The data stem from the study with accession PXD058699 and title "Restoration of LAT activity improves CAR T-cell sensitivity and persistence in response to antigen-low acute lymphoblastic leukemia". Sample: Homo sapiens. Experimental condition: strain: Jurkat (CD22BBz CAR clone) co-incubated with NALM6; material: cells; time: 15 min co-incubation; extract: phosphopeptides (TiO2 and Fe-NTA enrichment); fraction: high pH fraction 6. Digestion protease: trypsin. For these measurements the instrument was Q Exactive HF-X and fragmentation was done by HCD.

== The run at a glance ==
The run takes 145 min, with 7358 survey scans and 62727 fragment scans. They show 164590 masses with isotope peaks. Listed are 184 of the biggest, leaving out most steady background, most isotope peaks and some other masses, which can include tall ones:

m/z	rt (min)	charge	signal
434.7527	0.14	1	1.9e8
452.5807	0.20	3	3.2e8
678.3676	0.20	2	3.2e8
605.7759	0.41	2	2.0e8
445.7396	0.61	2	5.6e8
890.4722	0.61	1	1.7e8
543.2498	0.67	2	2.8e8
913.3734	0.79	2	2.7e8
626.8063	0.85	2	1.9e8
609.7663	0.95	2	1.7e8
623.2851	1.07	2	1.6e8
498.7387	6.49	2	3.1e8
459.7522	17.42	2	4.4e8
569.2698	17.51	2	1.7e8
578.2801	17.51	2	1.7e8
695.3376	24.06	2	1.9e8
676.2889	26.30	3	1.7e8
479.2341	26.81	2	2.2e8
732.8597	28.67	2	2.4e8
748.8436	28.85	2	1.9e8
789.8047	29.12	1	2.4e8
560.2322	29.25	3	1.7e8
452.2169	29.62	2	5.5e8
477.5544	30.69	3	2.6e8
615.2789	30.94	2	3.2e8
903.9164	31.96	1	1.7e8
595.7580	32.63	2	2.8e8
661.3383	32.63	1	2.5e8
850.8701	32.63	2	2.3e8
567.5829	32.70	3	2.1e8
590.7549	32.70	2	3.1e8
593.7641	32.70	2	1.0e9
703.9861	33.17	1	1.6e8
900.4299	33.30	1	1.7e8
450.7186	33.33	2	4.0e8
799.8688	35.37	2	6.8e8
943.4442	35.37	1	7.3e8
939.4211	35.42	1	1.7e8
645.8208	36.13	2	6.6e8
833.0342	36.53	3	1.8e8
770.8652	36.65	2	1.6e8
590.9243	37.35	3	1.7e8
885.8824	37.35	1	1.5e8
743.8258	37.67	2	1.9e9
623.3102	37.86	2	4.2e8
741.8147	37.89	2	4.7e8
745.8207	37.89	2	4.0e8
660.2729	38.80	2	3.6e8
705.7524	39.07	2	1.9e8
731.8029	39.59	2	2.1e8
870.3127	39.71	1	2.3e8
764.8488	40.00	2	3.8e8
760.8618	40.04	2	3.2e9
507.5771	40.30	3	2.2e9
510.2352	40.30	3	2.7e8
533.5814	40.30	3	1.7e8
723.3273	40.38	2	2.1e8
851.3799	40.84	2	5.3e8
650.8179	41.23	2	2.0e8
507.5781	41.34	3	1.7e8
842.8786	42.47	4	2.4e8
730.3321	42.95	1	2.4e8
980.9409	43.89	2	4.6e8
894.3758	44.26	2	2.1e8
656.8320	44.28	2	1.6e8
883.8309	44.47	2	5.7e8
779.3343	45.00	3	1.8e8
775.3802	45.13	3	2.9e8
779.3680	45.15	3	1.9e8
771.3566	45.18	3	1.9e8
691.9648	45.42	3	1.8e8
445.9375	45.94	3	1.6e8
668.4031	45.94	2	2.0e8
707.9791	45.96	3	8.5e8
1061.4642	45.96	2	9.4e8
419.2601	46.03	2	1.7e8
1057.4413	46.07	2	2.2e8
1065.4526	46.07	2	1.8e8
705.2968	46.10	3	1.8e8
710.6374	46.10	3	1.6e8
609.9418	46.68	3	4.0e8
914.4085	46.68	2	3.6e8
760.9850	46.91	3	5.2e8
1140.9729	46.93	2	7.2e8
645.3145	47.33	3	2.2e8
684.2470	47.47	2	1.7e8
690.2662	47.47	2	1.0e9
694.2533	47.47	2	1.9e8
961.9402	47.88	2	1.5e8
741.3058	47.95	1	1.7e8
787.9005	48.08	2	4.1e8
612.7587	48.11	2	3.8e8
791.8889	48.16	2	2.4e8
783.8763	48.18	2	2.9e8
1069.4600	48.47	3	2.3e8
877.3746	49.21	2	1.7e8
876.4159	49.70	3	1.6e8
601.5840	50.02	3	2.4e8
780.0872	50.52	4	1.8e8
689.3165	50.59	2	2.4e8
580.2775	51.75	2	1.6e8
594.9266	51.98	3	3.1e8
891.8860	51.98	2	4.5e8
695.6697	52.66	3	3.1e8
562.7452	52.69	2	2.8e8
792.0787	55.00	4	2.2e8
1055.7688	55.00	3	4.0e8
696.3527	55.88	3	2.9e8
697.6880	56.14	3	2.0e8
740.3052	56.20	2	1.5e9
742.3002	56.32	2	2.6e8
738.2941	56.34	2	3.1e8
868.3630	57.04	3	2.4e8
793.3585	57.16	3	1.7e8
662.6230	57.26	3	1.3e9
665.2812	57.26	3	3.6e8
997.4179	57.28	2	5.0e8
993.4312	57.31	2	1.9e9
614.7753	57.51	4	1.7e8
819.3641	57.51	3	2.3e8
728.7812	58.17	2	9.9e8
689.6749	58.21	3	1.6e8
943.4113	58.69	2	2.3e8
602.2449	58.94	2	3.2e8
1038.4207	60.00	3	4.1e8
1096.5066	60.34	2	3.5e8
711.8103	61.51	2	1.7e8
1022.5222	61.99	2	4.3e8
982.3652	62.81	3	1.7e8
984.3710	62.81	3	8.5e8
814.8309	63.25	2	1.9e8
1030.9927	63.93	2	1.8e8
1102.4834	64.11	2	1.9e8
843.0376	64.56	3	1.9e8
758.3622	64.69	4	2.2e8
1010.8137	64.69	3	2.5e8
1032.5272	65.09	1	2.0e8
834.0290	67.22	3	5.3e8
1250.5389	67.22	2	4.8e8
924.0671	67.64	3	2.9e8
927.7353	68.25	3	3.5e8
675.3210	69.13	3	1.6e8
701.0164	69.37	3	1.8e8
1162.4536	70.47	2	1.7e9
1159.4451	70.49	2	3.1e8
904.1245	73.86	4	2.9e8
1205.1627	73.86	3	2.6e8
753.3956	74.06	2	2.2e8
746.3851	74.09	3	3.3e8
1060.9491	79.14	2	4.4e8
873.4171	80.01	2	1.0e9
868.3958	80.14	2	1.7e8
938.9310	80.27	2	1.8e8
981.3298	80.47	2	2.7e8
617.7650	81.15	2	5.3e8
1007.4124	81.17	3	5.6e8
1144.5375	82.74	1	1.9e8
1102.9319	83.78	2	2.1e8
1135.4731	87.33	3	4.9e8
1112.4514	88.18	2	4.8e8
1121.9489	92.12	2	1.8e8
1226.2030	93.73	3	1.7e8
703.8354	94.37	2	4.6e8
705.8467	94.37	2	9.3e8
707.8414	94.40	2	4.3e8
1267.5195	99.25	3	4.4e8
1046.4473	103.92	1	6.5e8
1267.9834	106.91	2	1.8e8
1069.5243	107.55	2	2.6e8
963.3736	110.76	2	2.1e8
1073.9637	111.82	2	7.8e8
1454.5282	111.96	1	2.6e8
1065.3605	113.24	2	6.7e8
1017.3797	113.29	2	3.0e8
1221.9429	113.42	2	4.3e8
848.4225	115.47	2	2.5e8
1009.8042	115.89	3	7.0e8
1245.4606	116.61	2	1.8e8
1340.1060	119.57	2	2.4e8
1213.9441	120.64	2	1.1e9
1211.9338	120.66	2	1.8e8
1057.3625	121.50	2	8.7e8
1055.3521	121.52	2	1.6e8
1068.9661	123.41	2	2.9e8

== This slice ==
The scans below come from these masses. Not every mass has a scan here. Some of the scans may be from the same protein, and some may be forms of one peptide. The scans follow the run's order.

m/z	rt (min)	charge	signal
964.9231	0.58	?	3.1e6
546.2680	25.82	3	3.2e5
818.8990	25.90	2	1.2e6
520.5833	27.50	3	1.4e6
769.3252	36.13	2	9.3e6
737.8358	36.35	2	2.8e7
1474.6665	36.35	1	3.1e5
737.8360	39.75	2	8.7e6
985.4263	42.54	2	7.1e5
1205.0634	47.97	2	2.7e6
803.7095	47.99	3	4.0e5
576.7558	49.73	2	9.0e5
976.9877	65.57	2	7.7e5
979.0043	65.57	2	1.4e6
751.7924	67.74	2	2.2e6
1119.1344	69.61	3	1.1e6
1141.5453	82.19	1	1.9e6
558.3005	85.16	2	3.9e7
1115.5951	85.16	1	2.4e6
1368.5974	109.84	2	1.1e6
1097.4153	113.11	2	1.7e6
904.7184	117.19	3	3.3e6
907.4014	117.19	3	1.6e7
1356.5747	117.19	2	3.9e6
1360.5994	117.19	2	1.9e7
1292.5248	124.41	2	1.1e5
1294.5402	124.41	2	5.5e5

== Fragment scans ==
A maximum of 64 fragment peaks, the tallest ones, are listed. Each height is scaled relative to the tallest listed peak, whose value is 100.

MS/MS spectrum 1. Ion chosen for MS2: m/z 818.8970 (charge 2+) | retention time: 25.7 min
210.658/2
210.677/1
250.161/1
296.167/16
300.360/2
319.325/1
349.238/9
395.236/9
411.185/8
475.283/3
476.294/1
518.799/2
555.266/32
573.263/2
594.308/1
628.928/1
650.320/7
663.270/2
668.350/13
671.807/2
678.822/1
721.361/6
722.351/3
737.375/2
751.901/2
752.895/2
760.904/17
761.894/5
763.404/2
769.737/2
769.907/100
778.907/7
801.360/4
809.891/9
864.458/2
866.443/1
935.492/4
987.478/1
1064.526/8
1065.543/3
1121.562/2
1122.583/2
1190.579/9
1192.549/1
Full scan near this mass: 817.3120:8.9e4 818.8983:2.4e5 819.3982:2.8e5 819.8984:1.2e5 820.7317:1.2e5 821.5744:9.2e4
Identified fragments: 349.238 -> y3, 573.263 -> y5, 987.478 -> y9, 250.161 -> b2, 650.320 -> b6, 763.404 -> b7, 864.458 -> b8, 935.492 -> b9, 1064.526 -> b10, 1121.562 -> b11, 475.283 -> y5-H3PO4, 1190.579 -> b12-H3PO4, 769.907 -> parent-H3PO4++, 809.891 -> parent-H2O++
Proposed peptide: R[+6.0201]SPSTDITAEGS[+79.9663]PTK[+4.0251]
Est. probability: 99%

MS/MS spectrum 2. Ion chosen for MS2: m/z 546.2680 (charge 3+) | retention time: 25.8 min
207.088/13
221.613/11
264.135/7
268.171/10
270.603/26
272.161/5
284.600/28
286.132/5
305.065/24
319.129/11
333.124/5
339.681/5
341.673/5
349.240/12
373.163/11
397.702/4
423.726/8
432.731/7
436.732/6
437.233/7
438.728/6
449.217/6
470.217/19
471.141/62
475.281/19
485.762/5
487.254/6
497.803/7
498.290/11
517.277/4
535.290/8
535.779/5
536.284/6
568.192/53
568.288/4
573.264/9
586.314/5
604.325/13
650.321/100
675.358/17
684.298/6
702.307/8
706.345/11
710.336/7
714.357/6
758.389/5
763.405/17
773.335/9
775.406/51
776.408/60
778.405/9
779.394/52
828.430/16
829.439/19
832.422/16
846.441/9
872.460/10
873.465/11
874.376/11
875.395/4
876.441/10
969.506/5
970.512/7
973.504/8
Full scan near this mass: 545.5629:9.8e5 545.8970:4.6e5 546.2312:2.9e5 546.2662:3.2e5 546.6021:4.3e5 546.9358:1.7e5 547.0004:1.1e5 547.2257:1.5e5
The same neutral mass as scan 1, in a different charge state and at about the same time. Shared peaks include scan 1's b6, b7, y3 and y5.
Identified fragments: 349.240 -> y3, 573.264 -> y5, 702.307 -> y6, 773.335 -> y7, 874.376 -> y8, 535.290 -> b5, 650.321 -> b6, 763.405 -> b7, 432.731 -> b8++, 475.281 -> y5-H3PO4, 604.325 -> y6-H3PO4, 684.298 -> y6-H2O, 675.358 -> y7-H3PO4, 776.408 -> y8-H3PO4, 517.277 -> b5-H2O, 846.441 -> b8-H2O, 423.726 -> b8-H2O++
Proposed peptide: R[+6.0201]SPSTDITAEGS[+79.9663]PTK[+4.0251]
Est. probability: 95%

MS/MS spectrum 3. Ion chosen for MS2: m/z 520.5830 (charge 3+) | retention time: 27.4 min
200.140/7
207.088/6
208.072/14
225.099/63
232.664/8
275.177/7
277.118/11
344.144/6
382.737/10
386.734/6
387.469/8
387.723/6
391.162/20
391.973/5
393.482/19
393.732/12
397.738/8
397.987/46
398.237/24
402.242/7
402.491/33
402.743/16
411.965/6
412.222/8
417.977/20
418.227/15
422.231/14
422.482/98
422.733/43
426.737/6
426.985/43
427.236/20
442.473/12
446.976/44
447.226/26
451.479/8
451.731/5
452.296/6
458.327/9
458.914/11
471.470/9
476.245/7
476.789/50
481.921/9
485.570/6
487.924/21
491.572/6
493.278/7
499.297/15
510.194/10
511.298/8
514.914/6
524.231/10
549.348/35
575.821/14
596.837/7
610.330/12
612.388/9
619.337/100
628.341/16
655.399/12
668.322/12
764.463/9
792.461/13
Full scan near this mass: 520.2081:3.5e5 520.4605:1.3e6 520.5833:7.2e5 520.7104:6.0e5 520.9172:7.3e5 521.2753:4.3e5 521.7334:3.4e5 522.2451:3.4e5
Identified fragments: 402.242 -> y3, 499.297 -> y4, 612.388 -> y5, 476.789 -> y8++, 668.322 -> y11++, 491.572 -> y12+++, 225.099 -> b2, 511.298 -> y9-H3PO4++, 575.821 -> y10-H3PO4++, 619.337 -> y11-H3PO4++, 207.088 -> b2-H2O, 510.194 -> b5-H3PO4, 487.924 -> parent-H3PO4+++, 514.914 -> parent-NH3+++
Proposed peptide: SHSES[+79.9663]PSRLPINR
Est. probability: 98%

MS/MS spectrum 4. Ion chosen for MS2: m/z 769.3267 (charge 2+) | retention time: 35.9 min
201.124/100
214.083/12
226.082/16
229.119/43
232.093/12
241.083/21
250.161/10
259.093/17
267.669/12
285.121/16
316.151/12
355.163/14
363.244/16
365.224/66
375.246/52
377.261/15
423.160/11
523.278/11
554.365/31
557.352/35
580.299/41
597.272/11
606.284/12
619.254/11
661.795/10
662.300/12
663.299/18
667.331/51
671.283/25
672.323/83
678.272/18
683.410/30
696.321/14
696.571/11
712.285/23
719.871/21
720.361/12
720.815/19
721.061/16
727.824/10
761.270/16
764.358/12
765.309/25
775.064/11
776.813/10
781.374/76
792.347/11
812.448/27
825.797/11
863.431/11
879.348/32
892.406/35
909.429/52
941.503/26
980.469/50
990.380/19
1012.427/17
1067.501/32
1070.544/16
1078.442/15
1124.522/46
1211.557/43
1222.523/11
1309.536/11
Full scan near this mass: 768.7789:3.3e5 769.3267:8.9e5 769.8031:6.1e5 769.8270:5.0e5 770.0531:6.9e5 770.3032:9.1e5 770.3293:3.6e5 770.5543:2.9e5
Identified fragments: 678.272 -> y5, 765.309 -> y6, 879.348 -> y7, 1078.442 -> y9, 1309.536 -> y12, 229.119 -> b2, 316.151 -> b3, 250.161 -> y2-H3PO4, 363.244 -> y3-H3PO4, 523.278 -> y4-H3PO4, 580.299 -> y5-H3PO4, 667.331 -> y6-H3PO4, 781.374 -> y7-H3PO4, 909.429 -> y8-H3PO4, 990.380 -> y8-NH3, 980.469 -> y9-H3PO4, 1067.501 -> y10-H3PO4, 1124.522 -> y11-H3PO4, 1211.557 -> y12-H3PO4, 606.284 -> y12-H3PO4++, 355.163 -> b4-H2O, 201.124 -> a2, 214.083 -> int(SGS-H2O), 232.093 -> int(SGS)
Proposed peptide: DLSGSAQNSGC[+57.0215]LS[+79.9663]R[+6.0201]
Est. probability: 99%

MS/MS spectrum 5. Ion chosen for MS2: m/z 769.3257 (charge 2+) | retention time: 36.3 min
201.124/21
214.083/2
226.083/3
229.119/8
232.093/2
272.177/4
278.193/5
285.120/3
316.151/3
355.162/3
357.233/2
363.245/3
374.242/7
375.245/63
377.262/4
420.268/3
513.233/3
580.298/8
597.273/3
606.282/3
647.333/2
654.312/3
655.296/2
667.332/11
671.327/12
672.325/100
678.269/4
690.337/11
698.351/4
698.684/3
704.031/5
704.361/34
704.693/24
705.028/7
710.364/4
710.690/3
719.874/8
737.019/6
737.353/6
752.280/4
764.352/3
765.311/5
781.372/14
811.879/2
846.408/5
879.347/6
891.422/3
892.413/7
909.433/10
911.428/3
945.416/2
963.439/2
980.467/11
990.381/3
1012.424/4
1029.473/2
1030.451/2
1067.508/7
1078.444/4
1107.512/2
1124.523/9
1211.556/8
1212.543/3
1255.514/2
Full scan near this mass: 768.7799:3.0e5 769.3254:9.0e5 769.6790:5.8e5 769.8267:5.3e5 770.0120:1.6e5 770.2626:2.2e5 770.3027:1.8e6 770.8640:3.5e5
Same precursor as scan 4 and at about the same time. Shared peaks include that scan's b2, b3, y5, y6, y7 and y9.
Identified fragments: 678.269 -> y5, 765.311 -> y6, 879.347 -> y7, 1078.444 -> y9, 229.119 -> b2, 316.151 -> b3, 363.245 -> y3-H3PO4, 580.298 -> y5-H3PO4, 667.332 -> y6-H3PO4, 781.372 -> y7-H3PO4, 909.433 -> y8-H3PO4, 990.381 -> y8-NH3, 980.467 -> y9-H3PO4, 1067.508 -> y10-H3PO4, 1124.523 -> y11-H3PO4, 1211.556 -> y12-H3PO4, 606.282 -> y12-H3PO4++, 355.162 -> b4-H2O, 513.233 -> b6-H2O, 201.124 -> a2, 214.083 -> int(SGS-H2O), 232.093 -> int(SGS)
Proposed peptide: DLSGSAQNSGC[+57.0215]LS[+79.9663]R[+6.0201]
Est. probability: 99%

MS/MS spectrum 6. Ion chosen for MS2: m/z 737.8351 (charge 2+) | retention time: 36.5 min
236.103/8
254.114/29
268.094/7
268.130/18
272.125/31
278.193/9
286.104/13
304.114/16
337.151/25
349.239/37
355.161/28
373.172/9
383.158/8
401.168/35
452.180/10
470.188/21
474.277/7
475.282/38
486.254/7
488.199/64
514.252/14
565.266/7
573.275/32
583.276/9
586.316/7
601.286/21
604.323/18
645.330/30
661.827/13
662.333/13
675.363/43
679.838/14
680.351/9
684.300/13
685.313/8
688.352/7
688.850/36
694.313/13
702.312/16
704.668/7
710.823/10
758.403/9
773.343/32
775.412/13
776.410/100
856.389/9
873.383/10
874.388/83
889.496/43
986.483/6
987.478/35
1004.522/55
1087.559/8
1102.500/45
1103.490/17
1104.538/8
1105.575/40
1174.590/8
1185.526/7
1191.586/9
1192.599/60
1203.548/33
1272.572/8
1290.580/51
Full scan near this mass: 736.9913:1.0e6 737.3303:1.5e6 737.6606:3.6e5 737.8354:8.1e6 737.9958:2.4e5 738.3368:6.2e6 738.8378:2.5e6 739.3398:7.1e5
Against scan 1, this peptide measures about 162.12 Da lighter. The peaks in common include that scan's y3 and y9. Shifted by that mass: that scan's b6 to 488.199 (b5 here), b7 to 601.286 (b6 here).
Identified fragments: 349.239 -> y3, 702.312 -> y6, 773.343 -> y7, 874.388 -> y8, 987.478 -> y9, 1102.500 -> y10, 1203.548 -> y11, 1290.580 -> y12, 694.313 -> y13++, 272.125 -> b3, 373.172 -> b4, 488.199 -> b5, 601.286 -> b6, 475.282 -> y5-H3PO4, 604.323 -> y6-H3PO4, 684.300 -> y6-H2O, 675.363 -> y7-H3PO4, 776.410 -> y8-H3PO4, 856.389 -> y8-H2O, 889.496 -> y9-H3PO4, 1004.522 -> y10-H3PO4, 1105.575 -> y11-H3PO4, 1185.526 -> y11-H2O, 1192.599 -> y12-H3PO4, 1272.572 -> y12-H2O, 645.330 -> y13-H3PO4++, 685.313 -> y13-H2O++, 254.114 -> b3-H2O, 355.161 -> b4-H2O, 470.188 -> b5-H2O, 583.276 -> b6-H2O, 688.850 -> parent-H3PO4++, 286.104 -> int(STD-H2O), 304.114 -> int(STD), 401.168 -> int(PSTD), 514.252 -> int(PSTDI)
Proposed peptide: SPSTDITAEGS[+79.9663]PTK[+4.0251]
Est. probability: 99%

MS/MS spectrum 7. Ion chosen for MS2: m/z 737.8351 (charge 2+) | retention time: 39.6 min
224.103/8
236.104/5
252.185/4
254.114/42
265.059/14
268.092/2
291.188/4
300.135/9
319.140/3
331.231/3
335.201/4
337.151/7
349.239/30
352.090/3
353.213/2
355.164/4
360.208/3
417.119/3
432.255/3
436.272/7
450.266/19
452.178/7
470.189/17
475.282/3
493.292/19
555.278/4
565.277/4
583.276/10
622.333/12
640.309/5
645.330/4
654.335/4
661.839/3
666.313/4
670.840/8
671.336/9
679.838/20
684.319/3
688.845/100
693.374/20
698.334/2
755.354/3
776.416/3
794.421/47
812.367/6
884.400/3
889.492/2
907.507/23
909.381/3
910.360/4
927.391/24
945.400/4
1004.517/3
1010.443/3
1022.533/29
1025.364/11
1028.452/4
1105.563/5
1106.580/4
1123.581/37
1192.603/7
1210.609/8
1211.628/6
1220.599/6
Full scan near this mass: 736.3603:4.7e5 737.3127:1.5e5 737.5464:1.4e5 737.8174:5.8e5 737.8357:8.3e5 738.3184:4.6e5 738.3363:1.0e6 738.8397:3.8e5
Identified fragments: 252.185 -> y2, 349.239 -> y3, 436.272 -> y4, 493.292 -> y5, 622.333 -> y6, 693.374 -> y7, 794.421 -> y8, 907.507 -> y9, 1022.533 -> y10, 1123.581 -> y11, 1210.609 -> y12, 654.335 -> y13++, 265.059 -> b2, 352.090 -> b3, 331.231 -> y3-H2O, 475.282 -> y5-H2O, 776.416 -> y8-H2O, 889.492 -> y9-H2O, 1004.517 -> y10-H2O, 1105.563 -> y11-H2O, 1192.603 -> y12-H2O, 645.330 -> y13-H2O++, 254.114 -> b3-H3PO4, 355.164 -> b4-H3PO4, 470.189 -> b5-H3PO4, 583.276 -> b6-H3PO4, 684.319 -> b7-H3PO4, 755.354 -> b8-H3PO4, 884.400 -> b9-H3PO4, 1028.452 -> b11-H3PO4, 688.845 -> parent-H3PO4++
Proposed peptide: S[+79.9663]PSTDITAEGSPTK[+4.0251]
Est. probability: 99%

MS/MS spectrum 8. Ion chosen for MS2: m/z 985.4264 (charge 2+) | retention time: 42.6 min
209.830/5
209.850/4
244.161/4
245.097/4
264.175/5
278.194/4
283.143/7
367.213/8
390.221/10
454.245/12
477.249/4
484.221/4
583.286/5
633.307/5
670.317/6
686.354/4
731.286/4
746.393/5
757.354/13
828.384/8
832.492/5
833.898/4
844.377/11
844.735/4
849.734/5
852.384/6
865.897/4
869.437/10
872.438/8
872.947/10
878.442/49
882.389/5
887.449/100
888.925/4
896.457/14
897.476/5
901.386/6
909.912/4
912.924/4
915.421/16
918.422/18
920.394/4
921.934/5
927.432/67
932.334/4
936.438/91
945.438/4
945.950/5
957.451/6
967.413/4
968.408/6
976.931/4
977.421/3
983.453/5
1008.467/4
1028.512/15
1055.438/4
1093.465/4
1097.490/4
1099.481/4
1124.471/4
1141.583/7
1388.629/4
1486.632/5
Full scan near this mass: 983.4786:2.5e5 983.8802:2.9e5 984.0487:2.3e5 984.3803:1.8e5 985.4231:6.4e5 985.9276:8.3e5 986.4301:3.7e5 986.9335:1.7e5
Identified fragments: 367.213 -> y3, 454.245 -> y4, 583.286 -> y5, 670.317 -> y6, 757.354 -> y7, 828.384 -> y8, 915.421 -> y9, 1028.512 -> y10, 1141.583 -> y11, 264.175 -> b2, 1055.438 -> b9, 390.221 -> b4-H3PO4, 477.249 -> b5-H3PO4, 731.286 -> b7-H3PO4, 844.377 -> b8-H3PO4, 957.451 -> b9-H3PO4, 936.438 -> parent-H3PO4++
Proposed peptide: R[+6.0201]TGS[+79.9663]SSS[+79.9663]ILSASSESSEK[+4.0251]
Est. probability: 30%
Alternatives: R[+6.0201]TGS[+79.9663]SS[+79.9663]SILSASSESSEK[+4.0251] (25%); R[+6.0201]TGSS[+79.9663]SS[+79.9663]ILSASSESSEK[+4.0251] (15%); R[+6.0201]TGSS[+79.9663]S[+79.9663]SILSASSESSEK[+4.0251] (10%)
The fragments leave the site open.

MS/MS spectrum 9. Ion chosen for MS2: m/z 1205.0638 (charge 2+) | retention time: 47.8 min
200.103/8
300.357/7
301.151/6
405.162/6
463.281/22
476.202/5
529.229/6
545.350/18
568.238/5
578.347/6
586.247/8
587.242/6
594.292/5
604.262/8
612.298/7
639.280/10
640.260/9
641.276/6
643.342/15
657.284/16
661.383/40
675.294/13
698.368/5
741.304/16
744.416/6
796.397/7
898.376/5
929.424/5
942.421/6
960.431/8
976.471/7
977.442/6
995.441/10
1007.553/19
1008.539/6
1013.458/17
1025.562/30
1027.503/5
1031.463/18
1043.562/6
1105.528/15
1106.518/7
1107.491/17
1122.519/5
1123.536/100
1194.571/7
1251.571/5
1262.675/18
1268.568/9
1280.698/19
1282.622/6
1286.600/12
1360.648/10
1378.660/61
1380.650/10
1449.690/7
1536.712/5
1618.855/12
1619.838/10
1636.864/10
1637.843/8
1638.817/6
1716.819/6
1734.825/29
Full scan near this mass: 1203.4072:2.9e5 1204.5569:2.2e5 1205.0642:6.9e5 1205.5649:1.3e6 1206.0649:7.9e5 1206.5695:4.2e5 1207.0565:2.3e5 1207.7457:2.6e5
Identified fragments: 463.281 -> y5, 661.383 -> y7, 929.424 -> y9, 1123.536 -> y11, 1194.571 -> y12, 1378.660 -> y14, 1449.690 -> y15, 1536.712 -> y16, 1734.825 -> y18, 1105.528 -> y23++, 200.103 -> b2, 301.151 -> b3, 604.262 -> b6, 675.294 -> b7, 960.431 -> b10, 1031.463 -> b11, 1286.600 -> b14, 744.416 -> y8-H3PO4, 1025.562 -> y11-H3PO4, 1106.518 -> y11-NH3, 1280.698 -> y14-H3PO4, 1360.648 -> y14-H2O, 1636.864 -> y18-H3PO4, 1716.819 -> y18-H2O, 586.247 -> b6-H2O, 587.242 -> b6-NH3, 657.284 -> b7-H2O, 942.421 -> b10-H2O, 1013.458 -> b11-H2O, 1268.568 -> b14-H2O, 405.162 -> int(TSTD)
Proposed peptide: AQTSTDAPTSAPSAPPST[+79.9663]PTPSAGK[+4.0251]
Est. probability: 85%
Alternatives: AQTSTDAPTSAPSAPPS[+79.9663]TPTPSAGK[+4.0251] (15%)
The fragments leave the site open.

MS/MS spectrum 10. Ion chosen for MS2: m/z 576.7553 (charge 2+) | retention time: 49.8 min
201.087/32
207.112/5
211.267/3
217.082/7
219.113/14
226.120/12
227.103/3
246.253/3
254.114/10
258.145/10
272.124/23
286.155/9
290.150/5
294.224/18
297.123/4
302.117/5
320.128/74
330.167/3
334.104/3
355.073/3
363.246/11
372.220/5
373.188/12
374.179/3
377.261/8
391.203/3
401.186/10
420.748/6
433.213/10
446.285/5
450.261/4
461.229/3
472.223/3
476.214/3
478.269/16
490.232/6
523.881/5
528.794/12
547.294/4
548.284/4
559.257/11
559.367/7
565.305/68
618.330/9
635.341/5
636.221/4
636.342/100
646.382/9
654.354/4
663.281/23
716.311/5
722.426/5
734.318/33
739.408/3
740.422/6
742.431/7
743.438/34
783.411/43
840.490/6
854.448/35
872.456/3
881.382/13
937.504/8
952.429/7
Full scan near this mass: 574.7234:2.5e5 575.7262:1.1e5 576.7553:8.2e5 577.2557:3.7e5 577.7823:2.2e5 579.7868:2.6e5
Identified fragments: 294.224 -> y2, 663.281 -> y5, 734.318 -> y6, 881.382 -> y7, 952.429 -> y8, 201.087 -> b2, 272.124 -> b3, 490.232 -> b5, 363.246 -> y3-H3PO4, 478.269 -> y4-H3PO4, 565.305 -> y5-H3PO4, 636.342 -> y6-H3PO4, 716.311 -> y6-H2O, 783.411 -> y7-H3PO4, 854.448 -> y8-H3PO4, 254.114 -> b3-H2O, 401.186 -> b4-H2O, 472.223 -> b5-H2O, 559.257 -> b6-H2O, 219.113 -> int(AF), 290.150 -> int(AAF)
Proposed peptide: EAAFASDS[+79.9663]LR[+6.0201]
Est. probability: 99%

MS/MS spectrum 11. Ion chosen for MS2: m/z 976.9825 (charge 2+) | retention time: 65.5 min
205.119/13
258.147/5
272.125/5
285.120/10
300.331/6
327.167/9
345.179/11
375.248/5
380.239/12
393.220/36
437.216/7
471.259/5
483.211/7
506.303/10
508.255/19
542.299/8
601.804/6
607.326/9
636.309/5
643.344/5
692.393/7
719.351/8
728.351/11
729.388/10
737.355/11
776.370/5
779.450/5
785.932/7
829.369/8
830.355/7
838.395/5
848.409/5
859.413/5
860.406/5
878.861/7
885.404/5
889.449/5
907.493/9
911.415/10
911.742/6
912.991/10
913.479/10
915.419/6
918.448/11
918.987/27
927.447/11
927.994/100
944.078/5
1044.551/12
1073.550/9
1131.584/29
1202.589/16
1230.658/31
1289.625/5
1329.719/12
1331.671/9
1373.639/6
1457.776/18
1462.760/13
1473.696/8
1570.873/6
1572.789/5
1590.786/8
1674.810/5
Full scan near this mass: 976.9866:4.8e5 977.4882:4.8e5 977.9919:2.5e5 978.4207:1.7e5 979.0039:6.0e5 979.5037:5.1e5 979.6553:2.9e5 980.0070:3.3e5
Identified fragments: 205.119 -> y2, 258.147 -> b2, 471.259 -> b4, 542.299 -> b5, 643.344 -> b6, 859.413 -> b8, 1073.550 -> b10, 1202.589 -> b11, 601.804 -> b11++, 1289.625 -> b12, 1590.786 -> b15, 918.448 -> b18++, 345.179 -> y4-H2O, 636.309 -> b12-H2O++, 1373.639 -> b13-NH3, 1473.696 -> b14-H2O, 737.355 -> b14-H2O++, 1572.789 -> b15-H2O
Proposed peptide: KENVATTDTLESTTVGTSV
Est. probability: 90%

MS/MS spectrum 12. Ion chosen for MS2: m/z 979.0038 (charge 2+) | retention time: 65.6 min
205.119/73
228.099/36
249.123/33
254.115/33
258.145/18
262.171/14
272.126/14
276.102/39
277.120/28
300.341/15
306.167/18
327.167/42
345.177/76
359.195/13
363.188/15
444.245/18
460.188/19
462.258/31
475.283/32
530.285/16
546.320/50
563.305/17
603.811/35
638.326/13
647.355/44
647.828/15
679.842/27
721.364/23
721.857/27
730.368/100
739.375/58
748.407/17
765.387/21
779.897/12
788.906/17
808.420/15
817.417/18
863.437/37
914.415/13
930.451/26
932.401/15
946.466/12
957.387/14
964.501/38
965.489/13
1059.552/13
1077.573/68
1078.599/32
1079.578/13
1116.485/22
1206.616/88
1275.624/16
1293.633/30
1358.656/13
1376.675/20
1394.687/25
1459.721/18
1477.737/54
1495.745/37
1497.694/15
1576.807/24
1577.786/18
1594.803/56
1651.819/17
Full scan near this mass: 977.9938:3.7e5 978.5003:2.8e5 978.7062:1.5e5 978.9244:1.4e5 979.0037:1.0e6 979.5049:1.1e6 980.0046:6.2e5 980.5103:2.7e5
Against scan 11, the neutral mass is about 4.04 Da heavier. Recurring here: that scan's y2. Shifted by that mass, divided by the ion's charge: scan 11's b8 to 863.437, b10 to 1077.573, b11 to 1206.616, b11++ to 603.811, b15 to 1594.803.
Identified fragments: 205.119 -> y2, 306.167 -> y3, 363.188 -> y4, 462.258 -> y5, 563.305 -> y6, 262.171 -> b2, 475.283 -> b4, 546.320 -> b5, 647.355 -> b6, 748.407 -> b7, 863.437 -> b8, 964.501 -> b9, 1077.573 -> b10, 1206.616 -> b11, 603.811 -> b11++, 1293.633 -> b12, 1394.687 -> b13, 1495.745 -> b14, 1594.803 -> b15, 1651.819 -> b16, 345.177 -> y4-H2O, 444.245 -> y5-H2O, 946.466 -> b9-H2O, 1059.552 -> b10-H2O, 530.285 -> b10-H2O++, 1275.624 -> b12-H2O, 638.326 -> b12-H2O++, 1376.675 -> b13-H2O, 1477.737 -> b14-H2O, 739.375 -> b14-H2O++, 1576.807 -> b15-H2O, 1577.786 -> b15-NH3, 788.906 -> b15-H2O++, 817.417 -> b16-H2O++, 258.145 -> int(TVG), 359.195 -> int(TTVG)
Proposed peptide: K[+4.0251]ENVATTDTLESTTVGTSV
Est. probability: 99%

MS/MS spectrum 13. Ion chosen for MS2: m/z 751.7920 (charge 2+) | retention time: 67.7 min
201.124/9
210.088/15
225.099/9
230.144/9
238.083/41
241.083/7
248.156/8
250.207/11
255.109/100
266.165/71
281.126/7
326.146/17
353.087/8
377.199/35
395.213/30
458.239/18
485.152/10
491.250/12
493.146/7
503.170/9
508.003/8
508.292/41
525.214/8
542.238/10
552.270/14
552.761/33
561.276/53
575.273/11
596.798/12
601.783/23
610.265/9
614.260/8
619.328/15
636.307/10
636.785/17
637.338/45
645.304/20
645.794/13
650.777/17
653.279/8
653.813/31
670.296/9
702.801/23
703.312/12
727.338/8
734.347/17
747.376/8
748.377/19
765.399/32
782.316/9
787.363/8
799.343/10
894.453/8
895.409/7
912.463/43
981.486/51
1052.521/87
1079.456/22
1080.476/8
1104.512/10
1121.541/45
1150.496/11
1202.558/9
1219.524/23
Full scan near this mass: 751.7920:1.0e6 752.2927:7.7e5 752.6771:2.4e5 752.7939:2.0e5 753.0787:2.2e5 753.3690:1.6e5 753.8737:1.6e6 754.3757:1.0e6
Identified fragments: 266.165 -> y2, 395.213 -> y3, 508.292 -> y4, 637.338 -> y5, 765.399 -> y6, 912.463 -> y7, 1079.456 -> y8, 1150.496 -> y9, 353.087 -> b3, 248.156 -> y2-H2O, 377.199 -> y3-H2O, 619.328 -> y5-H2O, 747.376 -> y6-H2O, 748.377 -> y6-NH3, 894.453 -> y7-H2O, 981.486 -> y8-H3PO4, 491.250 -> y8-H3PO4++, 1052.521 -> y9-H3PO4, 1219.524 -> y10-H3PO4, 610.265 -> y10-H3PO4++, 255.109 -> b3-H3PO4, 326.146 -> b4-H3PO4, 493.146 -> b5-H3PO4, 702.801 -> parent-H3PO4++
Proposed peptide: NAS[+79.9663]AS[+79.9663]FQELEDK[+4.0251]
Est. probability: 99%

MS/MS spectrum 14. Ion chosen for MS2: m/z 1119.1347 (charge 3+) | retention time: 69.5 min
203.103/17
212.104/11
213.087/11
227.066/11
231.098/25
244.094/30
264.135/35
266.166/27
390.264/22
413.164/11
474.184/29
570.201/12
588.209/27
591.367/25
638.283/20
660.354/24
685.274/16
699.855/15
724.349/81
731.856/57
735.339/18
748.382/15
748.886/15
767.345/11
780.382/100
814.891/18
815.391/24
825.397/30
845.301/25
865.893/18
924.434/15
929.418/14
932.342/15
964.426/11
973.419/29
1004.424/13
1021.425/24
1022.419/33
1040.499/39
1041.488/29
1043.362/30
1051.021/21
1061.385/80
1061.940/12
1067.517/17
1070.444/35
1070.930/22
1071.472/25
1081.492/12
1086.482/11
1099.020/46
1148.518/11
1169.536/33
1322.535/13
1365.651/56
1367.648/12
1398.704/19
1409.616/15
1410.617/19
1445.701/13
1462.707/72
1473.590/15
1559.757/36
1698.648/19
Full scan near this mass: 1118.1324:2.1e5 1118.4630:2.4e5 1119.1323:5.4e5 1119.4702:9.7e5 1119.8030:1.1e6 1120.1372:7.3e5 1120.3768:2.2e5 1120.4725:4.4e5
Identified fragments: 266.166 -> y2, 724.349 -> y6, 825.397 -> y7, 1169.536 -> y10, 1365.651 -> y12, 1462.707 -> y13, 731.856 -> y13++, 1559.757 -> y14, 780.382 -> y14++, 231.098 -> b2, 474.184 -> b4, 685.274 -> b6, 932.342 -> b8, 1061.385 -> b9, 660.354 -> y6-CH4SO, 1398.704 -> y13-CH4SO, 699.855 -> y13-CH4SO++, 748.382 -> y14-CH4SO++, 814.891 -> y15-H3PO4++, 1099.020 -> y21-H3PO4++, 213.087 -> b2-H2O, 1698.648 -> b16-H3PO4, 203.103 -> a2, 1086.482 -> parent-H3PO4+++, 212.104 -> int(PN), 244.094 -> int(QD), 413.164 -> int(EPDA), 588.209 -> int(PNC[+57.0215]SE), 748.886 -> y14-CH4SO++ isotope, 815.391 -> y15-H3PO4++ isotope
Proposed peptide: TEQDPNC[+57.0215]SEPDAEGVS[+79.9663]PPPVESQTPM[+15.9949]DVDK[+4.0251]
Est. probability: 99%

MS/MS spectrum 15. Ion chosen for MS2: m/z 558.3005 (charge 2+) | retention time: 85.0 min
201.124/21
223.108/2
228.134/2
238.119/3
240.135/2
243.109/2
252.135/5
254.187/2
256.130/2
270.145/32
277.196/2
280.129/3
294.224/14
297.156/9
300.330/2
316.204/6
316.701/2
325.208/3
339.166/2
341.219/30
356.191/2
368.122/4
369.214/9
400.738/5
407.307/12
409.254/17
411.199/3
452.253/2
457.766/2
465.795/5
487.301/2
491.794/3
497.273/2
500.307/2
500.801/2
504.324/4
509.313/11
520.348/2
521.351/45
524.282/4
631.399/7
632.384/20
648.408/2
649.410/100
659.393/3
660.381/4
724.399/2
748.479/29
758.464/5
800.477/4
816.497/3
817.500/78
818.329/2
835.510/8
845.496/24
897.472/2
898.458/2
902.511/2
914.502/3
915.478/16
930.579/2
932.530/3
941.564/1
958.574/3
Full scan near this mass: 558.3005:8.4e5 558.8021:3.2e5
Identified fragments: 294.224 -> y2, 407.307 -> y3, 521.351 -> y4, 649.410 -> y5, 325.208 -> y5++, 748.479 -> y6, 915.478 -> y7, 201.124 -> b2, 368.122 -> b3, 277.196 -> y2-NH3, 504.324 -> y4-NH3, 632.384 -> y5-NH3, 817.500 -> y7-H3PO4, 897.472 -> y7-H2O, 898.458 -> y7-NH3, 409.254 -> y7-H3PO4++, 930.579 -> y8-H3PO4, 465.795 -> y8-H3PO4++, 270.145 -> b3-H3PO4, 369.214 -> b4-H3PO4, 497.273 -> b5-H3PO4, 724.399 -> b7-H3PO4, 509.313 -> parent-H3PO4++, 228.134 -> int(VQ), 243.109 -> int(QN), 341.219 -> int(NLI), 356.191 -> int(QNL)
Proposed peptide: SLS[+79.9663]VQNLIR[+6.0201]
Est. probability: 99%

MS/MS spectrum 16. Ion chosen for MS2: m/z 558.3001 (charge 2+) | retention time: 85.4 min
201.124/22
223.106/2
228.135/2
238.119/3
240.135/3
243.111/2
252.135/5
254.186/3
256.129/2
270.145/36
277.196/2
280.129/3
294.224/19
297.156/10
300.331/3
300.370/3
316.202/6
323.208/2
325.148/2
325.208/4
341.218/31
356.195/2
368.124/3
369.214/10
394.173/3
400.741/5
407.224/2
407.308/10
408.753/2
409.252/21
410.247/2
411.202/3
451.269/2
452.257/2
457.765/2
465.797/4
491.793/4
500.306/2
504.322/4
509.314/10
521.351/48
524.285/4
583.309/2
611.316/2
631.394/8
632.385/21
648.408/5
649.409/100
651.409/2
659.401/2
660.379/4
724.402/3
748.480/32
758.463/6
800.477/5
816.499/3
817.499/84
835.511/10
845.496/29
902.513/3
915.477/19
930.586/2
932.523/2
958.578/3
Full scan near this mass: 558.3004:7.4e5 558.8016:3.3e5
Same precursor as scan 15 and at about the same time. Recurring here: scan 15's b3, y2, y3, y4, y5, y5++, y6 and y7.
Identified fragments: 294.224 -> y2, 407.308 -> y3, 521.351 -> y4, 649.409 -> y5, 325.208 -> y5++, 748.480 -> y6, 915.477 -> y7, 201.124 -> b2, 368.124 -> b3, 277.196 -> y2-NH3, 504.322 -> y4-NH3, 632.385 -> y5-NH3, 817.499 -> y7-H3PO4, 409.252 -> y7-H3PO4++, 930.586 -> y8-H3PO4, 465.797 -> y8-H3PO4++, 270.145 -> b3-H3PO4, 369.214 -> b4-H3PO4, 611.316 -> b6-H3PO4, 724.402 -> b7-H3PO4, 509.314 -> parent-H3PO4++, 228.135 -> int(VQ), 243.111 -> int(QN), 341.218 -> int(NLI), 356.195 -> int(QNL)
Proposed peptide: SLS[+79.9663]VQNLIR[+6.0201]
Est. probability: 99%

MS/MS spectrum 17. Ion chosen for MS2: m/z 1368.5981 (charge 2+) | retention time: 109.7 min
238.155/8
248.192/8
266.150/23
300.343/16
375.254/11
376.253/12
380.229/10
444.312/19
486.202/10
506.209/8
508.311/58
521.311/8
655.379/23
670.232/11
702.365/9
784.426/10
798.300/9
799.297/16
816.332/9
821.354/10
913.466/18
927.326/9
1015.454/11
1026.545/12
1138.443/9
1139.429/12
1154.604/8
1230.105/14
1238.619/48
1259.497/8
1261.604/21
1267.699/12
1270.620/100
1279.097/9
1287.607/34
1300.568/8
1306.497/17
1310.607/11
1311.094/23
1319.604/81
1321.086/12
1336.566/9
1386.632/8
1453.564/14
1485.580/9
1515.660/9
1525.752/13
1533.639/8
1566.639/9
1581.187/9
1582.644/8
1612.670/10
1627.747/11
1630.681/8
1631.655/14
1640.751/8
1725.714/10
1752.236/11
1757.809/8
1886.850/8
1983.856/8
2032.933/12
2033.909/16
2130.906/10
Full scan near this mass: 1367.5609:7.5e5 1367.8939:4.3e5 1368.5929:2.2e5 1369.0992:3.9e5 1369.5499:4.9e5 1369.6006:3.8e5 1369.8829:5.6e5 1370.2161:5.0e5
Identified fragments: 508.311 -> y4, 655.379 -> y5, 784.426 -> y6, 913.466 -> y7, 1026.545 -> y8, 1154.604 -> y9, 1267.699 -> y10, 1525.752 -> y12, 375.254 -> b3, 444.312 -> y4-CH4SO, 702.365 -> b6-H3PO4, 1612.670 -> b13-H3PO4, 1725.714 -> b14-H3PO4, 1983.856 -> b16-H3PO4, 2130.906 -> b17-H3PO4, 1319.604 -> parent-H3PO4++
Proposed peptide: K[+4.0251]ELS[+79.9663]EES[+79.9663]EDEELQLEEFPM[+15.9949]LK[+4.0251]
Est. probability: 99%

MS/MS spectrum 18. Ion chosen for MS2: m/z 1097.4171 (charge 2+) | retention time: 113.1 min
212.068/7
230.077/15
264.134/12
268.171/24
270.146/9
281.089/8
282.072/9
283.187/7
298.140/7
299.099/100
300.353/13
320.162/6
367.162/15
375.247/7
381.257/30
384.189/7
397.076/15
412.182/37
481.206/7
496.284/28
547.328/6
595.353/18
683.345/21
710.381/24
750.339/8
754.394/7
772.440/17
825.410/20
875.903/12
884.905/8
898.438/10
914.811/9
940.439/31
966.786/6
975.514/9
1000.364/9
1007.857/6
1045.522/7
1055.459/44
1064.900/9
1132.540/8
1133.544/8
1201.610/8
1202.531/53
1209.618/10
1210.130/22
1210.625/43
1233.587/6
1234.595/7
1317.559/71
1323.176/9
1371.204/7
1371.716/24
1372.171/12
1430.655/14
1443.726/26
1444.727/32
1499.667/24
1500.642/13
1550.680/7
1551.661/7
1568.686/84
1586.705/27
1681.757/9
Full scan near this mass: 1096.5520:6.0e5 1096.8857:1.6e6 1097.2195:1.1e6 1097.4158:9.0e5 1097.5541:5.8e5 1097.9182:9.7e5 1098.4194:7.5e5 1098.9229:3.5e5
Identified fragments: 268.171 -> y2, 381.257 -> y3, 496.284 -> y4, 595.353 -> y5, 710.381 -> y6, 825.410 -> y7, 940.439 -> y8, 1055.459 -> y9, 1202.531 -> y10, 1317.559 -> y11, 1430.655 -> y12, 230.077 -> b2, 397.076 -> b3, 1499.667 -> y13-H2O, 1500.642 -> y13-NH3, 750.339 -> y13-H2O++, 1586.705 -> y14-H3PO4, 212.068 -> b2-H2O, 299.099 -> b3-H3PO4, 412.182 -> b4-H3PO4, 281.089 -> int(S[+79.9663]L), 481.206 -> int(LS[+79.9663]SL)
Proposed peptide: NDS[+79.9663]LS[+79.9663]SLDFDDDDVDLSR[+6.0201]
Est. probability: 70%
Alternatives: NDS[+79.9663]LSS[+79.9663]LDFDDDDVDLSR[+6.0201] (25%)
The fragments leave the site open.

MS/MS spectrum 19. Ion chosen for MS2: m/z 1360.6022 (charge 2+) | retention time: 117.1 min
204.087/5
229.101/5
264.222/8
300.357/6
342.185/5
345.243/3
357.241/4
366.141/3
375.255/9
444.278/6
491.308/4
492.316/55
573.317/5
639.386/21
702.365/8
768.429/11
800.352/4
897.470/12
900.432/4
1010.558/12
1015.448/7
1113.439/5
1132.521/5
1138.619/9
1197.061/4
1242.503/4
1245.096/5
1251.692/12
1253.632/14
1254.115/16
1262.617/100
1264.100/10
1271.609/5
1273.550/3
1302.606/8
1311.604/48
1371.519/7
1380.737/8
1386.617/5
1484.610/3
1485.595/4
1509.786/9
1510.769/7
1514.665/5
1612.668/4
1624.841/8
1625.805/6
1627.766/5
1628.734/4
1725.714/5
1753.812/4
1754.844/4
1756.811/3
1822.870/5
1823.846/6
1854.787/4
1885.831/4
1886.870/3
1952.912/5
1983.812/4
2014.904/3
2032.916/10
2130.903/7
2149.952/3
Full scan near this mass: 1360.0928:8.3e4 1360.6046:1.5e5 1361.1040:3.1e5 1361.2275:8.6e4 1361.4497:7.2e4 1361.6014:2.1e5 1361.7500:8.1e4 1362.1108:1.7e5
Relative to scan 17, the neutral mass is about 15.99 Da lighter. Recurring here: that scan's b3. Moved by the same mass: scan 17's y4 to 492.316, y5 to 639.386, y6 to 768.429, y7 to 897.470, y8 to 1010.558.
Identified fragments: 264.222 -> y2, 492.316 -> y4, 639.386 -> y5, 768.429 -> y6, 897.470 -> y7, 1010.558 -> y8, 1138.619 -> y9, 1251.692 -> y10, 1380.737 -> y11, 1509.786 -> y12, 375.255 -> b3, 1822.870 -> y15-H3PO4, 357.241 -> b3-H2O, 444.278 -> b4-H3PO4, 573.317 -> b5-H3PO4, 702.365 -> b6-H3PO4, 1113.439 -> b9-H3PO4, 1371.519 -> b11-H3PO4, 1484.610 -> b12-H3PO4, 1612.668 -> b13-H3PO4, 1854.787 -> b15-H3PO4, 1983.812 -> b16-H3PO4, 2130.903 -> b17-H3PO4, 1311.604 -> parent-H3PO4++, 229.101 -> int(PM), 342.185 -> int(PML)
Proposed peptide: K[+4.0251]ELS[+79.9663]EES[+79.9663]EDEELQLEEFPMLK[+4.0251]
Est. probability: 99%

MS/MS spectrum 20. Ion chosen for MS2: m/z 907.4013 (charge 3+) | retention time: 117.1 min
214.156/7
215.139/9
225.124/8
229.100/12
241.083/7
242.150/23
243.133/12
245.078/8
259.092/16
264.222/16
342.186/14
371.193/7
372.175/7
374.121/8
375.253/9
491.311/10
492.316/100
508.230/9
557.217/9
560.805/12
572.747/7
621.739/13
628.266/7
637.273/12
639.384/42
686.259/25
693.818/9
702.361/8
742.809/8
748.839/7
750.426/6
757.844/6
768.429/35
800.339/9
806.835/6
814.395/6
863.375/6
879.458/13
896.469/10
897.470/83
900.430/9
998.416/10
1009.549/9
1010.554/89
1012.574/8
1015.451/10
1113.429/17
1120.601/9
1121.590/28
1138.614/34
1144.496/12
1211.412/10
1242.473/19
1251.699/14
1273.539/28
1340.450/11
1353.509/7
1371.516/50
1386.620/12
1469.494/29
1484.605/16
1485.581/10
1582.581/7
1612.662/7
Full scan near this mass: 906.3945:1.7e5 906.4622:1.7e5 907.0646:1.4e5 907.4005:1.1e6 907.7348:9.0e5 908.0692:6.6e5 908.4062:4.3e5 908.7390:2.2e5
The same neutral mass as scan 19, at another charge and at about the same time. The peaks in common include that scan's y2, y4, y5, y6, y7, y8, y9 and y10.
Identified fragments: 264.222 -> y2, 492.316 -> y4, 639.384 -> y5, 768.429 -> y6, 897.470 -> y7, 1010.554 -> y8, 1138.614 -> y9, 1251.699 -> y10, 375.253 -> b3, 800.339 -> b6, 1211.412 -> b9, 1340.450 -> b10, 1469.494 -> b11, 1582.581 -> b12, 879.458 -> y7-H2O, 1120.601 -> y9-H2O, 1121.590 -> y9-NH3, 560.805 -> y9-H2O++, 702.361 -> b6-H3PO4, 1113.429 -> b9-H3PO4, 557.217 -> b9-H3PO4++, 1242.473 -> b10-H3PO4, 621.739 -> b10-H3PO4++, 1371.516 -> b11-H3PO4, 686.259 -> b11-H3PO4++, 1484.605 -> b12-H3PO4, 742.809 -> b12-H3PO4++, 1612.662 -> b13-H3PO4, 806.835 -> b13-H3PO4++, 863.375 -> b14-H3PO4++, 214.156 -> int(LQ-CO), 215.139 -> int(EL-CO), 225.124 -> int(EL-H2O), 229.100 -> int(PM), 241.083 -> int(EE-H2O), 242.150 -> int(LQ), 243.133 -> int(EL), 245.078 -> int(ED), 259.092 -> int(EE), 342.186 -> int(PML), 371.193 -> int(ELQ), 372.175 -> int(EEL), 374.121 -> int(EDE)
Proposed peptide: K[+4.0251]ELS[+79.9663]EES[+79.9663]EDEELQLEEFPMLK[+4.0251]
Est. probability: 99%

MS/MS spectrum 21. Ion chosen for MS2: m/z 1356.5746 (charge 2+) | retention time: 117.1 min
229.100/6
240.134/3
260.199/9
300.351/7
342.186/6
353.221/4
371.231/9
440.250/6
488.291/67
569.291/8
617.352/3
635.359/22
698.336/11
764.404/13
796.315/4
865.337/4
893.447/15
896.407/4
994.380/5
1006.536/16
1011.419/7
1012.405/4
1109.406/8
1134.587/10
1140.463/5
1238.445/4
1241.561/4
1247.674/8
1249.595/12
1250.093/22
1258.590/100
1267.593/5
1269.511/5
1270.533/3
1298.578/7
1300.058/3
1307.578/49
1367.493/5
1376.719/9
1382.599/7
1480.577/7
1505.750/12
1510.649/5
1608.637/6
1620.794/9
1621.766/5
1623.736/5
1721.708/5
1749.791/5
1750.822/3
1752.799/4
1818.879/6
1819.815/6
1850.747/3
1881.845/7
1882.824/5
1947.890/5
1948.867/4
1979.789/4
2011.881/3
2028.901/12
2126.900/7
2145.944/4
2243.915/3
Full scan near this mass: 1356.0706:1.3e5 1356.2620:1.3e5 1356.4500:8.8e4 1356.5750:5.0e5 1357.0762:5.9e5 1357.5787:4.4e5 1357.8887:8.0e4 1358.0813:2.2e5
Identified fragments: 260.199 -> y2, 488.291 -> y4, 635.359 -> y5, 764.404 -> y6, 893.447 -> y7, 1006.536 -> y8, 1134.587 -> y9, 1247.674 -> y10, 1376.719 -> y11, 1505.750 -> y12, 1620.794 -> y13, 371.231 -> b3, 796.315 -> b6, 1818.879 -> y15-H3PO4, 1947.890 -> y16-H3PO4, 2243.915 -> y18-H3PO4, 240.134 -> b2-H2O, 353.221 -> b3-H2O, 440.250 -> b4-H3PO4, 569.291 -> b5-H3PO4, 698.336 -> b6-H3PO4, 865.337 -> b7-H3PO4, 994.380 -> b8-H3PO4, 1109.406 -> b9-H3PO4, 1238.445 -> b10-H3PO4, 1367.493 -> b11-H3PO4, 1480.577 -> b12-H3PO4, 1608.637 -> b13-H3PO4, 1721.708 -> b14-H3PO4, 1850.747 -> b15-H3PO4, 1979.789 -> b16-H3PO4, 2126.900 -> b17-H3PO4, 1307.578 -> parent-H3PO4++, 229.100 -> int(PM), 342.186 -> int(PML)
Proposed peptide: KELS[+79.9663]EES[+79.9663]EDEELQLEEFPMLK
Est. probability: 99%

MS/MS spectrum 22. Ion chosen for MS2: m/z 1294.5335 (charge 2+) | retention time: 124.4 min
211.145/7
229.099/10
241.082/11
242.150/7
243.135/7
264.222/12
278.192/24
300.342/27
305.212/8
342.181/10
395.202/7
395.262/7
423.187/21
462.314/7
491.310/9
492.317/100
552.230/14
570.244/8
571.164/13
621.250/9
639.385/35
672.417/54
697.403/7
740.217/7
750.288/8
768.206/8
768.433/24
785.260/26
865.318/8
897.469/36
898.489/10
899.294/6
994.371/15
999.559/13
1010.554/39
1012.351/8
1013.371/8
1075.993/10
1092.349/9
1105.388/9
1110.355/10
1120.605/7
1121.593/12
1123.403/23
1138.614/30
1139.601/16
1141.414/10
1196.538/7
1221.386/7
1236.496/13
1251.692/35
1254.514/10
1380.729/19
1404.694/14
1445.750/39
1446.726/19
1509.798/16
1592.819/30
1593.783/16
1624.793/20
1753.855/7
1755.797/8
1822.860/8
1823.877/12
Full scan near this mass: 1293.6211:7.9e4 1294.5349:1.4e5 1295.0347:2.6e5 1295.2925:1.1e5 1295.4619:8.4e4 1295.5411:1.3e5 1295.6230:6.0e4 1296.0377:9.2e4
Compared with scan 20, this peptide measures about 132.13 Da lighter. Shared peaks include scan 20's y2, y4, y5, y6, y7, y8, y9 and y10.
Identified fragments: 264.222 -> y2, 395.262 -> y3, 492.317 -> y4, 639.385 -> y5, 768.433 -> y6, 897.469 -> y7, 1010.554 -> y8, 1138.614 -> y9, 1251.692 -> y10, 1380.729 -> y11, 1509.798 -> y12, 1624.793 -> y13, 1753.855 -> y14, 243.135 -> b2, 1120.605 -> y9-H2O, 1121.593 -> y9-NH3, 1822.860 -> y15-H3PO4, 570.244 -> b5-H3PO4, 1110.355 -> b9-H3PO4, 229.099 -> int(PM), 242.150 -> int(LQ), 1823.877 -> y15-H3PO4 isotope
Proposed peptide: ELS[+79.9663]EES[+79.9663]EDEELQLEEFPMLK[+4.0251]
Est. probability: 99%

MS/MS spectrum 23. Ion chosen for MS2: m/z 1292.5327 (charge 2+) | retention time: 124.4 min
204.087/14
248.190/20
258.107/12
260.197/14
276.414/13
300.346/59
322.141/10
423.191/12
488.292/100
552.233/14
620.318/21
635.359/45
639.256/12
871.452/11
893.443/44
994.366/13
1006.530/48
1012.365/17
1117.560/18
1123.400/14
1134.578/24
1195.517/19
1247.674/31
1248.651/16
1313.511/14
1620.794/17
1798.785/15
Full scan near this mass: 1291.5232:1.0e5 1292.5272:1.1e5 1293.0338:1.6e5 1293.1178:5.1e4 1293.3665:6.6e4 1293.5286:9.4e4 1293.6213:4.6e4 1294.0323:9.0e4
Against scan 22, this peptide measures about 4.00 Da lighter. Shifted by that mass: scan 22's y8 to 1006.530, y10 to 1247.674, y13 to 1620.794.
Identified fragments: 260.197 -> y2, 488.292 -> y4, 635.359 -> y5, 893.443 -> y7, 1006.530 -> y8, 1134.578 -> y9, 1247.674 -> y10, 1620.794 -> y13, 1117.560 -> y9-NH3
Proposed peptide: ELS[+79.9663]EES[+79.9663]EDEELQLEEFPMLK
Est. probability: 90%

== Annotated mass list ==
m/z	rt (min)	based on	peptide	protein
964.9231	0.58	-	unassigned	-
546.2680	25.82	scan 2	R[+6.0201]SPSTDITAEGS[+79.9663]PTK[+4.0251]	KCNQ5
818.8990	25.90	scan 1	R[+6.0201]SPSTDITAEGS[+79.9663]PTK[+4.0251]	KCNQ5
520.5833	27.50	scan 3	SHSES[+79.9663]PSRLPINR	APC
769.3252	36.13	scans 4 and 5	DLSGSAQNSGC[+57.0215]LS[+79.9663]R[+6.0201]	KCNQ5
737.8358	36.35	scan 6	SPSTDITAEGS[+79.9663]PTK[+4.0251]	KCNQ5
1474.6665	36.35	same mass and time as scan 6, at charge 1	SPSTDITAEGS[+79.9663]PTK[+4.0251]	KCNQ5
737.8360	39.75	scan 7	S[+79.9663]PSTDITAEGSPTK[+4.0251]	KCNQ5
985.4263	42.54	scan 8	R[+6.0201]TGS[+79.9663]SSS[+79.9663]ILSASSESSEK[+4.0251] (only a guess)	APC, if the peptide is right
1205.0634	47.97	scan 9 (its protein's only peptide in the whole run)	AQTSTDAPTSAPSAPPST[+79.9663]PTPSAGK[+4.0251] (site uncertain)	SUGP1 (rests on one peptide)
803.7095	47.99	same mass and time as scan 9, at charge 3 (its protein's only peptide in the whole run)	AQTSTDAPTSAPSAPPST[+79.9663]PTPSAGK[+4.0251] (site uncertain)	SUGP1 (rests on one peptide)
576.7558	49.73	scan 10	EAAFASDS[+79.9663]LR[+6.0201]	KCNQ5
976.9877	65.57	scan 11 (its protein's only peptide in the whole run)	KENVATTDTLESTTVGTSV	KARS1 (rests on one peptide)
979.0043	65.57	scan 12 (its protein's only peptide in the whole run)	K[+4.0251]ENVATTDTLESTTVGTSV	KARS1 (rests on one peptide)
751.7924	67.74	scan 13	NAS[+79.9663]AS[+79.9663]FQELEDK[+4.0251]	DNAJC2
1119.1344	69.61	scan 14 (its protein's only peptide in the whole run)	TEQDPNC[+57.0215]SEPDAEGVS[+79.9663]PPPVESQTPM[+15.9949]DVDK[+4.0251]	PKNOX1 (rests on one peptide)
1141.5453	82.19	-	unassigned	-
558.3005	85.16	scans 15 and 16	SLS[+79.9663]VQNLIR[+6.0201]	KCNQ5
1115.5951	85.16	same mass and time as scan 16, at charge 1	SLS[+79.9663]VQNLIR[+6.0201]	KCNQ5
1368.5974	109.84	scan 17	K[+4.0251]ELS[+79.9663]EES[+79.9663]EDEELQLEEFPM[+15.9949]LK[+4.0251]	DNAJC2
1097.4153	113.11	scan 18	NDS[+79.9663]LS[+79.9663]SLDFDDDDVDLSR[+6.0201] (site uncertain)	APC
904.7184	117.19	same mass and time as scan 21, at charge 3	KELS[+79.9663]EES[+79.9663]EDEELQLEEFPMLK	DNAJC2
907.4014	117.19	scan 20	K[+4.0251]ELS[+79.9663]EES[+79.9663]EDEELQLEEFPMLK[+4.0251]	DNAJC2
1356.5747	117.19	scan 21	KELS[+79.9663]EES[+79.9663]EDEELQLEEFPMLK	DNAJC2
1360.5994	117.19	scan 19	K[+4.0251]ELS[+79.9663]EES[+79.9663]EDEELQLEEFPMLK[+4.0251]	DNAJC2
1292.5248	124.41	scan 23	ELS[+79.9663]EES[+79.9663]EDEELQLEEFPMLK	DNAJC2
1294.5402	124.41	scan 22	ELS[+79.9663]EES[+79.9663]EDEELQLEEFPMLK[+4.0251]	DNAJC2

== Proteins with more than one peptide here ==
- Scans 1, 2, 4, 5, 6, 7, 10, 15 and 16: 5 peptides of Potassium voltage-gated channel subfamily KQT member 5 (KCNQ5, Q9NR82). These scans cover residues 446-460, 665-678, 829-837 and 895-904 of its 932 residues.
- Scans 3 and 18: 2 peptides of Adenomatous polyposis coli protein (APC, P25054). These scans cover residues 1859-1876 and 2531-2543 of its 2843 residues. Scan 8 may belong here too.
- Scans 13, 17, 19, 20, 21, 22 and 23: 3 peptides of DnaJ homolog subfamily C member 2 (DNAJC2, Q99543). These scans cover residues 45-77 of its 621 residues.